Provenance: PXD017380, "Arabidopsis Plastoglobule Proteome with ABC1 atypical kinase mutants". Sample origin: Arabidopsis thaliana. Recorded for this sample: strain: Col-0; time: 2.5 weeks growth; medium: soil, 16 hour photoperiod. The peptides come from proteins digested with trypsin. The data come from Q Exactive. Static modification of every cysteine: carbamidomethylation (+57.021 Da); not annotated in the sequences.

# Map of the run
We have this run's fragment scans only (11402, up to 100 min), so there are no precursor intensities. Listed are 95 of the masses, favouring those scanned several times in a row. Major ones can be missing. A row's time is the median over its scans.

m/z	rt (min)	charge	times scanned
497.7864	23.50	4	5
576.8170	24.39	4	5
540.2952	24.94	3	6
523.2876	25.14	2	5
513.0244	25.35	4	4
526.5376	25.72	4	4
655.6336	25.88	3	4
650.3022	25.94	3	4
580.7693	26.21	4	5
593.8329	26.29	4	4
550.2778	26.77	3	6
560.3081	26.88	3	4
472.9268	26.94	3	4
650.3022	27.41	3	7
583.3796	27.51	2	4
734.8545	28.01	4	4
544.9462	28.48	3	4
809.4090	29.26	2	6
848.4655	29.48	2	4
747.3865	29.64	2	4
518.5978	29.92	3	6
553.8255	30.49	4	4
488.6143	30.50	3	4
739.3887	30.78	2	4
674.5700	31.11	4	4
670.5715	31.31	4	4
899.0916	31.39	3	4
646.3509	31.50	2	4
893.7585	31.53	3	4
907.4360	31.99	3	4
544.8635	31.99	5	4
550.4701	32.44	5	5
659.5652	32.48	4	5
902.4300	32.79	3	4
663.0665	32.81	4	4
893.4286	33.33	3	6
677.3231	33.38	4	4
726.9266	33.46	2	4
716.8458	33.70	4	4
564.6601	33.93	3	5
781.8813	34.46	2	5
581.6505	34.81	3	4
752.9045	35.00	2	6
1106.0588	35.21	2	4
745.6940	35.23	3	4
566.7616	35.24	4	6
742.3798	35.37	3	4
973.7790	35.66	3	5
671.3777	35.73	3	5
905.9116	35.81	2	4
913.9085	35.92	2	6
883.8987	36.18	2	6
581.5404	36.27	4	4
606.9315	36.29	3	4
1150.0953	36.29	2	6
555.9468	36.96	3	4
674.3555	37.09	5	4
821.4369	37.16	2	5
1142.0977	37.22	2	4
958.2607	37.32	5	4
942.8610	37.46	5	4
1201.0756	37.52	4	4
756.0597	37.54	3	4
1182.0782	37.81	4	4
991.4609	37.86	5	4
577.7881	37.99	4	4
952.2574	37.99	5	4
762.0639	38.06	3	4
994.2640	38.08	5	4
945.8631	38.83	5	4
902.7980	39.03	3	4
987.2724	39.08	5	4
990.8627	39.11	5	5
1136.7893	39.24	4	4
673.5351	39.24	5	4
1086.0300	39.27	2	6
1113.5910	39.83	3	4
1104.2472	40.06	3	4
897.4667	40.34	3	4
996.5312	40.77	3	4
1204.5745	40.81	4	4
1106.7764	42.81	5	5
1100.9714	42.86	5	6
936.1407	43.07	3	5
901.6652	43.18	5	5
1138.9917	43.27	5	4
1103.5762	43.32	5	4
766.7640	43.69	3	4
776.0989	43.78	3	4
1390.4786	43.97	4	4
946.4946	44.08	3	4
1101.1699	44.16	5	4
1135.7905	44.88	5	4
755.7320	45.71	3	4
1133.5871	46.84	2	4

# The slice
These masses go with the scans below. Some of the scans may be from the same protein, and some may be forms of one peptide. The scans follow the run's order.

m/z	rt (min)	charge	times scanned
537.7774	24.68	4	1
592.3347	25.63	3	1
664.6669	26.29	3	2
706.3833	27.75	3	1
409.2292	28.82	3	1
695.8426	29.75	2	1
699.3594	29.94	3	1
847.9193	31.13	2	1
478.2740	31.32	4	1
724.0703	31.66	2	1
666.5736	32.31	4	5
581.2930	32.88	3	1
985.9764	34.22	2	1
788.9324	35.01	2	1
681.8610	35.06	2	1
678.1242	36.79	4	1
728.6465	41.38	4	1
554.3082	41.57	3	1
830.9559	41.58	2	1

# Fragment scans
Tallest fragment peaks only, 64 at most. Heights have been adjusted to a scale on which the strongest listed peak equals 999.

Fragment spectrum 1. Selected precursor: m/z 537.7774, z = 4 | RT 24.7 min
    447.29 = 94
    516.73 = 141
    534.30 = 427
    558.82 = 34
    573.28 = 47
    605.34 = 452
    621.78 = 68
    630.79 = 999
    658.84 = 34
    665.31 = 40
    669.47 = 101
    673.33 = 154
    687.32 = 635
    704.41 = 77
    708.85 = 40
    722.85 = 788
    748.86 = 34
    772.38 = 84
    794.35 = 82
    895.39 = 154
Matched peaks: b(9)^2 516.73, y(5) 534.30, y(11)^2 558.82, b(10)^2 573.28, y(6) 605.34, b(11)-H2O^2 621.78, b(11)^2 630.79, b(12)^2 687.32, y(7) 704.41, b(13)^2 722.85, b(14)^2 772.38, b(7) 794.35, b(8) 895.39
Matches:
* RSYSGNETHLDLAVASGSKR (90%)

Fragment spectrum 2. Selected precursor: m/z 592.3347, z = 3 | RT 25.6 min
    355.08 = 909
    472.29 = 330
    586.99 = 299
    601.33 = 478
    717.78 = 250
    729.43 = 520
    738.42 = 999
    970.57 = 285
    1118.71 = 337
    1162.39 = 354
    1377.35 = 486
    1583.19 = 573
Matched peaks: y(4) 472.29, y(5) 601.33, y(6) 729.43, y(13)^2 738.42, y(8) 970.57
Matches:
* GNKGTTFVLQKETVPR (90%)

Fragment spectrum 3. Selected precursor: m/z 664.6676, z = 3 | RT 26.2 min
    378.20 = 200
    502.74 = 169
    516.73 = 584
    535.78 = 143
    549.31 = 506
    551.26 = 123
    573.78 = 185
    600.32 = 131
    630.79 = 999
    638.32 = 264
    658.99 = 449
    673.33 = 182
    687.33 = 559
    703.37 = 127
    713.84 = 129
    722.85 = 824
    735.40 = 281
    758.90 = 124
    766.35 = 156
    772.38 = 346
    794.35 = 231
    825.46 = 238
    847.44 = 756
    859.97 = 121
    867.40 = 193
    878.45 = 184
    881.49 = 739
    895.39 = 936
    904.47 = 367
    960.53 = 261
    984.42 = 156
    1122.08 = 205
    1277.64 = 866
Against scan 1, the neutral mass is about 156.10 Da lighter. Recurring here: scan 1's b(7), b(8), b(9)^2, b(11)^2, b(12)^2, b(13)^2 and b(14)^2. Moved by the same mass: that scan's y(5) to 378.20 (y(4) here).
Matched peaks: y(4) 378.20, b(9)^2 516.73, y(11)^2 549.31, b(5) 551.26, b(11)^2 630.79, parent-NH3^3 658.99, b(12)^2 687.33, b(13)-H2O^2 713.84, b(13)^2 722.85, b(14)^2 772.38, b(7) 794.35, y(9) 847.44, a(8) 867.40, b(8) 895.39, y(10) 960.53
Matches:
* RSYSGNETHLDLAVASGSK (99%)

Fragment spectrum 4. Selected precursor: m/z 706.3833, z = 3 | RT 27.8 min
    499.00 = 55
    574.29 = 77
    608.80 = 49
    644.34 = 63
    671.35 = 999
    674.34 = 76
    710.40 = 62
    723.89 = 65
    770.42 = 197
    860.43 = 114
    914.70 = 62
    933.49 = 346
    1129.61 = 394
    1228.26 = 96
Matched peaks: y(5) 574.29, y(6) 671.35, b(6) 674.34, b(13)^2 723.89, y(7) 770.42, b(8) 860.43, y(8) 933.49, y(10) 1129.61
Matches:
* SETDKISVKPVYVPTSPNR (90%)

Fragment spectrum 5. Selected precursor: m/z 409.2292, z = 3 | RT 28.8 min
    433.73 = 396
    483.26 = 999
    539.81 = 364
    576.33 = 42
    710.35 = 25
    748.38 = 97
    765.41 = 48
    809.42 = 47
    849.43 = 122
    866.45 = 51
Matched peaks: y(7)^2 433.73, y(8)^2 483.26, y(9)^2 539.81, y(4)-NH3 576.33, y(6)-NH3 748.38, y(6) 765.41, y(7)-NH3 849.43, y(7) 866.45
Matches:
* FLVTGDVYRR (90%)

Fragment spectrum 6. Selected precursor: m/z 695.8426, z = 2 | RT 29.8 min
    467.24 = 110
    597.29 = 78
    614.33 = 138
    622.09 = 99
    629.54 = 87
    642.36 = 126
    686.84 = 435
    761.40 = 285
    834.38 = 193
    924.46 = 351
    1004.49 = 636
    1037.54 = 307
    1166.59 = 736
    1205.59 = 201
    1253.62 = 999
Matched peaks: y(6)-NH3 597.29, y(6) 614.33, parent-H2O^2 686.84, y(7) 761.40, b(7) 834.38, y(8) 924.46, y(9) 1037.54, y(10) 1166.59, y(11) 1253.62
Matches:
* HSELYFGPGEVR (99%)

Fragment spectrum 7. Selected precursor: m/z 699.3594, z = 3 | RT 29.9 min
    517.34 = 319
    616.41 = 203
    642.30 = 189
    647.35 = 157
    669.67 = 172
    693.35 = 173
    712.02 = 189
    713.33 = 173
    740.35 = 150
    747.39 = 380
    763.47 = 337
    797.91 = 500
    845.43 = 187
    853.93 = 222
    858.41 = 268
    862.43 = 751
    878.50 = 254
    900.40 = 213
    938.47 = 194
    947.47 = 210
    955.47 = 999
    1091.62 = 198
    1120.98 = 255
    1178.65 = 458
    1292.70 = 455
Matched peaks: y(4) 517.34, y(5) 616.41, parent-H2O^3 693.35, y(13)^2 747.39, y(6) 763.47, y(14)^2 797.91, y(15)-NH3^2 853.93, y(15)^2 862.43, y(7) 878.50, b(9)-H2O 900.40, y(17)^2 955.47, y(9) 1091.62, y(10) 1178.65, y(11) 1292.70
Matches:
* SVSVETNSNSNVDFVIEKK (99%)

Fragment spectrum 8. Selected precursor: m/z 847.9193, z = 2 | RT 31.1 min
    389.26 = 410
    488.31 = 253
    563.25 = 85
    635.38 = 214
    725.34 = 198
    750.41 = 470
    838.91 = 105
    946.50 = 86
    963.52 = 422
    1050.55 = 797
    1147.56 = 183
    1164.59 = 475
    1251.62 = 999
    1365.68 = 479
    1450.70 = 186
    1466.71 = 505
Matched peaks: y(4) 488.31, y(5) 635.38, y(13)-NH3^2 725.34, y(6) 750.41, parent-H2O^2 838.91, y(8)-NH3 946.50, y(8) 963.52, y(9) 1050.55, y(10)-NH3 1147.56, y(10) 1164.59, y(11) 1251.62, y(12) 1365.68, y(13) 1466.71
Matches:
* VETNSNSNVDFVIEK (99%)

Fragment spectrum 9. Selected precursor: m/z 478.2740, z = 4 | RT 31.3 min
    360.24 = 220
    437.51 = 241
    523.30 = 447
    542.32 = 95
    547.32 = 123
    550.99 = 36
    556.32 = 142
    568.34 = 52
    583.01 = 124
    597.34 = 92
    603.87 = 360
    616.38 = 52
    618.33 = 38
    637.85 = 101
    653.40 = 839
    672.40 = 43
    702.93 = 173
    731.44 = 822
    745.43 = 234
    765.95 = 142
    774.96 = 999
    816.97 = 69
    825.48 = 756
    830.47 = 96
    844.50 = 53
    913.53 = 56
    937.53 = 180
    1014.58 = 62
Matched peaks: y(3) 360.24, y(16)^4 437.51, y(4) 523.30, y(9)^2 547.32, y(16)^3 583.01, y(10)^2 603.87, b(12)^2 637.85, y(11)^2 653.40, y(12)^2 702.93, y(13)^2 731.44, y(14)-H2O^2 765.95, y(14)^2 774.96, y(15)-NH3^2 816.97, y(15)^2 825.48, y(8) 937.53
Matches:
* YPTSGVVLRPGFIYGKR (99%)

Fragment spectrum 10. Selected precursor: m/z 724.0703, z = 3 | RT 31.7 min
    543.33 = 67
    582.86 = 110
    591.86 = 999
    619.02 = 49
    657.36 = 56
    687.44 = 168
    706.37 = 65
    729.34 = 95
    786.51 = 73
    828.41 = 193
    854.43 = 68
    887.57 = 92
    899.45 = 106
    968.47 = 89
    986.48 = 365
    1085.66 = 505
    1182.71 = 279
Matched peaks: y(9)^2 543.33, y(10)-H2O^2 582.86, y(10)^2 591.86, y(9) 1085.66, y(10) 1182.71
Matches:
* (ac)-FINFSLHSPQRANKLISR (60%)

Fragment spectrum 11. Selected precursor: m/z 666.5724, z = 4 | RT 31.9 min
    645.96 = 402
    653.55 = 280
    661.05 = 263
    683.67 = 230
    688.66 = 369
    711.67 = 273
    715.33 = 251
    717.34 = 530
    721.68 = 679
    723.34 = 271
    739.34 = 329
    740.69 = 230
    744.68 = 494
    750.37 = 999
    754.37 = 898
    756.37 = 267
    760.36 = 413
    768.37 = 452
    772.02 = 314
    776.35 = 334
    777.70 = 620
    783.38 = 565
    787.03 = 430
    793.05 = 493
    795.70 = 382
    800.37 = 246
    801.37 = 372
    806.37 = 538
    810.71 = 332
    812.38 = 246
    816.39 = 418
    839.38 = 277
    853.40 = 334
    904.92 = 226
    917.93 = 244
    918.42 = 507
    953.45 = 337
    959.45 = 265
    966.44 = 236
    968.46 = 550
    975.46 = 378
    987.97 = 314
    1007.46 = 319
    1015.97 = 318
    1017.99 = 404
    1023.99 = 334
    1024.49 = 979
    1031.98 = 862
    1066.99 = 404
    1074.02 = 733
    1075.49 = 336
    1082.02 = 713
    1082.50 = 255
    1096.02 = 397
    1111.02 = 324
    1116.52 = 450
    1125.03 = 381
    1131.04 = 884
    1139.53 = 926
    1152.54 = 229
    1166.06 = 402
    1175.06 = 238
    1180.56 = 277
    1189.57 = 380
Matched peaks: none made
Matches: unassigned

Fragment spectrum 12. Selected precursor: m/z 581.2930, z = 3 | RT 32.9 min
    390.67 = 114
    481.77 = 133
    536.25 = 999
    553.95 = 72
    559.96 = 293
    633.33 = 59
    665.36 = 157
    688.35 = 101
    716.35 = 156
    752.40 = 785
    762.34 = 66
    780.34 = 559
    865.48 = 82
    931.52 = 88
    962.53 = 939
Matched peaks: b(6)^2 390.67, y(8)^2 481.77, b(4) 536.25, parent-CH4SO^3 559.96, y(5) 665.36, y(6) 752.40, b(6) 780.34, y(7) 865.48, y(8) 962.53
Matches:
* RYSEPM(ox)PLSTELFR (90%)

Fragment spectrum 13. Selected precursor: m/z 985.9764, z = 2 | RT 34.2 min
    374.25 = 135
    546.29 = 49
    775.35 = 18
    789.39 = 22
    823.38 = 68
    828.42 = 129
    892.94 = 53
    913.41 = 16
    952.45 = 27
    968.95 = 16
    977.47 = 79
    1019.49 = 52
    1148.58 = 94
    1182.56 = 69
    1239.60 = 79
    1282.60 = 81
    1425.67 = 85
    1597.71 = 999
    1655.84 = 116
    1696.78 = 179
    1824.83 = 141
Matched peaks: y(4) 374.25, y(6) 546.29, y(8) 789.39, b(6) 823.38, y(15)^2 828.42, y(16)^2 892.94, y(9) 952.45, parent-NH3^2 977.47, b(8) 1019.49, y(11) 1148.58, b(9) 1182.56, b(10) 1239.60, b(11) 1425.67, b(13) 1597.71, y(15) 1655.84, b(14) 1696.78, b(16) 1824.83
Matches:
* WEYSTRPVYGWGDVGAK (99%)

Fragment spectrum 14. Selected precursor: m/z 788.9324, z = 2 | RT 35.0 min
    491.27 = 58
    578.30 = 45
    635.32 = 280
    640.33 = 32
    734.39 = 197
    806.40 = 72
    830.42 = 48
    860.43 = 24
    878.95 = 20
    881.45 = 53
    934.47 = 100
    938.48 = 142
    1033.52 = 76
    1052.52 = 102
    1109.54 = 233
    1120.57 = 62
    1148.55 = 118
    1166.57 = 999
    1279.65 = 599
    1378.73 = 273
Matched peaks: y(4) 491.27, y(5) 578.30, y(6) 635.32, y(13)^2 640.33, y(7) 734.39, y(8) 881.45, y(9) 938.48, y(10) 1052.52, y(11) 1109.54, y(12)-H2O 1148.55, y(12) 1166.57, y(13) 1279.65, y(14) 1378.73
Matches:
* VVVLGGNGFVGSAICK (99%)

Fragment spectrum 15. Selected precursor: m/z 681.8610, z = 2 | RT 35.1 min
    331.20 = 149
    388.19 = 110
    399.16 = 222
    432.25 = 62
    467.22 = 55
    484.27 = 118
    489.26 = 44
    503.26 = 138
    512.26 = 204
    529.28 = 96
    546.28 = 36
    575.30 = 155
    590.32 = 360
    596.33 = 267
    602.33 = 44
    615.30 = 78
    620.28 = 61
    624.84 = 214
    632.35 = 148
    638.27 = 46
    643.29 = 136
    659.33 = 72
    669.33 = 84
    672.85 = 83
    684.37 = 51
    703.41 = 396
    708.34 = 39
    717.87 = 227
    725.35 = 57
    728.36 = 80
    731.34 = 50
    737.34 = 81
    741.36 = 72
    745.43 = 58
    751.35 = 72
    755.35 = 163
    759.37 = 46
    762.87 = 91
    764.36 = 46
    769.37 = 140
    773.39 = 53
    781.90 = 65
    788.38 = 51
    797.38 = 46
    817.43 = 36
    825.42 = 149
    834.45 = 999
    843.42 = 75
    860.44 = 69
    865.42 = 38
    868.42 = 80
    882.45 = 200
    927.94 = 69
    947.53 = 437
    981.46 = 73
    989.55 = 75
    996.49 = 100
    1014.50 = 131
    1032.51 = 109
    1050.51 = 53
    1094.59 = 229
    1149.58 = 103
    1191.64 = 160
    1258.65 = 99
Matched peaks: y(3) 331.20, y(4) 432.25, internal-PFIM 489.26, b(5) 529.28, y(6) 590.32, y(11)^2 596.33, y(12)^2 624.84, b(6)-NH3 643.29, parent-H2O^2 672.85, y(7) 703.41, b(7) 773.39, y(8) 834.45, b(8)-NH3 843.42, b(8) 860.44, y(9) 947.53, b(10)-H2O 1014.50, b(10) 1032.51, y(10) 1094.59, y(11) 1191.64
Matches:
* NGPFIMLSATKPS (99%)

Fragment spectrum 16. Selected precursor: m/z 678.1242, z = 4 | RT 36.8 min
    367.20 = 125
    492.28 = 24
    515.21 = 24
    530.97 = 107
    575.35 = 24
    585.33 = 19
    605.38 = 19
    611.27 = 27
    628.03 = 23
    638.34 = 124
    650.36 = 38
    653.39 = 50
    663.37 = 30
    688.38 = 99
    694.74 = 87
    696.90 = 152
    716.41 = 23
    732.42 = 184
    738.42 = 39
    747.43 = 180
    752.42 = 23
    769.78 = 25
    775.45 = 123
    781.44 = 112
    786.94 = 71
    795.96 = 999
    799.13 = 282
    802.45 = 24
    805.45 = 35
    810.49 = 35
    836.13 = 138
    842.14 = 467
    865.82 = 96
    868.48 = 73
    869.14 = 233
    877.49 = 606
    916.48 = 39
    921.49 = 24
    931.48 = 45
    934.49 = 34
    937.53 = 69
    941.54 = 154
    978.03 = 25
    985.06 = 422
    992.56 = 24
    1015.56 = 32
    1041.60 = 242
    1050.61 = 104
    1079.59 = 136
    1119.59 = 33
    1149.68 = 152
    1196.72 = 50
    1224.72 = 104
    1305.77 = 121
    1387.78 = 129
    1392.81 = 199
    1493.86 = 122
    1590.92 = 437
Matched peaks: y(3) 367.20, b(5) 515.21, y(15)^3 530.97, y(10)^2 575.35, y(16)^3 585.33, b(6)-NH3 611.27, y(17)^3 628.03, y(12)^2 653.39, y(19)^3 694.74, y(13)^2 696.90, y(20)^3 732.42, y(14)-H2O^2 738.42, y(14)^2 747.43, y(21)^3 775.45, y(7) 781.44, y(15)-H2O^2 786.94, y(15)^2 795.96, y(22)^3 799.13, b(23)^3 836.13, y(23)^3 842.14, y(24)^3 865.82, y(16)-H2O^2 868.48, y(16)^2 877.49, y(8) 937.53, y(17)^2 941.54, y(18)^2 985.06, y(19)^2 1041.60, y(9) 1050.61, b(10) 1119.59, y(10) 1149.68, y(12) 1305.77, y(13) 1392.81, y(14) 1493.86, y(15) 1590.92
Matches:
* NAEAELLSKYPTSGVVLRPGFIYGK (99%)

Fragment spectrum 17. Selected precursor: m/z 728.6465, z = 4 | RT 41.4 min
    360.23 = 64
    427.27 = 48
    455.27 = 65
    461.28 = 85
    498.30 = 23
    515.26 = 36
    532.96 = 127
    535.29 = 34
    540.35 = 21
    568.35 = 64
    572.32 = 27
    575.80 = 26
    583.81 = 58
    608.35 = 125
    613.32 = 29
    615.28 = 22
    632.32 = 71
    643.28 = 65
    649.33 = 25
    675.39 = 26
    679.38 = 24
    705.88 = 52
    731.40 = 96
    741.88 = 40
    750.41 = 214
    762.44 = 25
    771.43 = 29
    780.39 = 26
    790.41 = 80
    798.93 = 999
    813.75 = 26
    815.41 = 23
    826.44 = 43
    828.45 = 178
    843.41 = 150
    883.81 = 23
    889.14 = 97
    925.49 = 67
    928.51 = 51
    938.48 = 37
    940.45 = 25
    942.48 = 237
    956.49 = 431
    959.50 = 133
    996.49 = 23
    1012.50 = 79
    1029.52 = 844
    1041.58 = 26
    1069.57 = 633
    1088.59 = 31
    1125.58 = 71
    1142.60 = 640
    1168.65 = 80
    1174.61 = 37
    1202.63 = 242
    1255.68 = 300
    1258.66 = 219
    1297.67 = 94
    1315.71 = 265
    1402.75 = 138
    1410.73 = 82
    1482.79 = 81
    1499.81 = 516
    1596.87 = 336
Matched peaks: b(3) 360.23, internal-LPPF 455.27, y(4) 461.28, y(9)^2 515.26, y(14)^3 532.96, internal-PPFIL 568.35, y(5) 608.35, y(13)^2 750.41, y(6) 771.43, y(14)-NH3^2 790.41, y(14)^2 798.93, y(21)^3 813.75, y(7) 828.45, y(23)^3 889.14, y(8) 942.48, y(9)-NH3 1012.50, y(9) 1029.52, b(9) 1088.59, y(10)-NH3 1125.58, y(10) 1142.60, b(10) 1202.63, y(11) 1255.68, b(11) 1315.71, y(12) 1402.75, y(13)-NH3 1482.79, y(13) 1499.81, y(14) 1596.87
Matches:
* FVLITVHDYNLPPFILSNGYFTGKR (99%)

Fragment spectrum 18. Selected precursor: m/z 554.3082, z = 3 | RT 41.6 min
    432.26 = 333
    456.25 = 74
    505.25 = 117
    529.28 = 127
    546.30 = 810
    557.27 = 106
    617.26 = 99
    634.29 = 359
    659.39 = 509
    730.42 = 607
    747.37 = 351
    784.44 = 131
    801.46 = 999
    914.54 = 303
Matched peaks: y(4) 432.26, b(5) 505.25, y(5)-NH3 529.28, y(5) 546.30, b(6)-NH3 617.26, b(6) 634.29, y(6) 659.39, y(7) 730.42, b(7) 747.37, y(8)-NH3 784.44, y(8) 801.46, y(9) 914.54
Matches:
* AYQAAEIIAAINGISR (99%)

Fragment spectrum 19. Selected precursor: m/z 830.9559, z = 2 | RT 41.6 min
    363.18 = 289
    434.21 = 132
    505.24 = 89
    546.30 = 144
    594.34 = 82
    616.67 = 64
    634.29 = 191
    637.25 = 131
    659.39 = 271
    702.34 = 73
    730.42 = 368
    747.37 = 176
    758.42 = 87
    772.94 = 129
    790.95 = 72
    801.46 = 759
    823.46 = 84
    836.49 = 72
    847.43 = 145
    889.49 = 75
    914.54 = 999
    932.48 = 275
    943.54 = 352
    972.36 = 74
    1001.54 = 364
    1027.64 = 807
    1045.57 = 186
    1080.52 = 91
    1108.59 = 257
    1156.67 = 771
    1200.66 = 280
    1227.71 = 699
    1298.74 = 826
Same neutral mass as scan 18, at another charge and at about the same time. Recurring here: scan 18's b(5), b(6), b(7), y(5), y(6), y(7), y(8) and y(9).
Matched peaks: b(4) 434.21, b(5) 505.24, y(5) 546.30, b(6) 634.29, y(6) 659.39, y(7) 730.42, b(7) 747.37, y(8) 801.46, y(9) 914.54, y(10) 1027.64, y(11) 1156.67, y(12) 1227.71, y(13) 1298.74
Matches:
* AYQAAEIIAAINGISR (99%)

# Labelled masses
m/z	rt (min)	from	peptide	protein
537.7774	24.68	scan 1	RSYSGNETHLDLAVASGSKR	At1g78140
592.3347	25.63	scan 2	GNKGTTFVLQKETVPR	PAP12
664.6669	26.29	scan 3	RSYSGNETHLDLAVASGSK	At1g78140
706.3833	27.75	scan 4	SETDKISVKPVYVPTSPNR	VTE1
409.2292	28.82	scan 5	FLVTGDVYRR	At3g58140
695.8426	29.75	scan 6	HSELYFGPGEVR	Phosphoglycerate mutase family protein (A0A178UQ29)
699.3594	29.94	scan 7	SVSVETNSNSNVDFVIEKK	At1g78140
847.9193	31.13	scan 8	VETNSNSNVDFVIEK	At1g78140
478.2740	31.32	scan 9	YPTSGVVLRPGFIYGKR	At1g32220
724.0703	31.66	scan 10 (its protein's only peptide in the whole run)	(ac)-FINFSLHSPQRANKLISR (uncertain)	RPW8 domain-containing protein (A0A5S9XP51), if the peptide is right (rests on one peptide)
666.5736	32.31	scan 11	unknown	-
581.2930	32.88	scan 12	RYSEPM(ox)PLSTELFR	At1g78140
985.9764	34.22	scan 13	WEYSTRPVYGWGDVGAK	VTE1
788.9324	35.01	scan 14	VVVLGGNGFVGSAICK	At1g32220
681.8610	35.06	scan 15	NGPFIMLSATKPS	At1g78140
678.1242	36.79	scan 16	NAEAELLSKYPTSGVVLRPGFIYGK	At1g32220
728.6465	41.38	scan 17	FVLITVHDYNLPPFILSNGYFTGKR	At1g32220
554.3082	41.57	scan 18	AYQAAEIIAAINGISR	Phosphoglycerate mutase family protein (A0A178UQ29)
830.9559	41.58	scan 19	AYQAAEIIAAINGISR	Phosphoglycerate mutase family protein (A0A178UQ29)

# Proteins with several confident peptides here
- Scans 1, 3, 7, 8, 12 and 15: 6 peptides of Uncharacterized methyltransferase At1g78140, chloroplastic (At1g78140, Q8LBV4). These scans cover residues 48-66, 111-143 and 343-355 of its 355 residues.
- Scans 4 and 13: 2 peptides of Tocopherol cyclase, chloroplastic (VTE1, Q94FY7). These scans cover residues 55-73 and 227-243 of its 488 residues.
- Scans 6, 18 and 19: 2 peptides of Phosphoglycerate mutase family protein (At5g62840, A0A178UQ29). These scans cover residues 143-158 and 259-270 of its 297 residues.
- Scans 9, 14, 16 and 17: 4 peptides of Uncharacterized protein At1g32220, chloroplastic (At1g32220, Q9FVR6). These scans cover residues 65-80 and 166-216 of its 296 residues.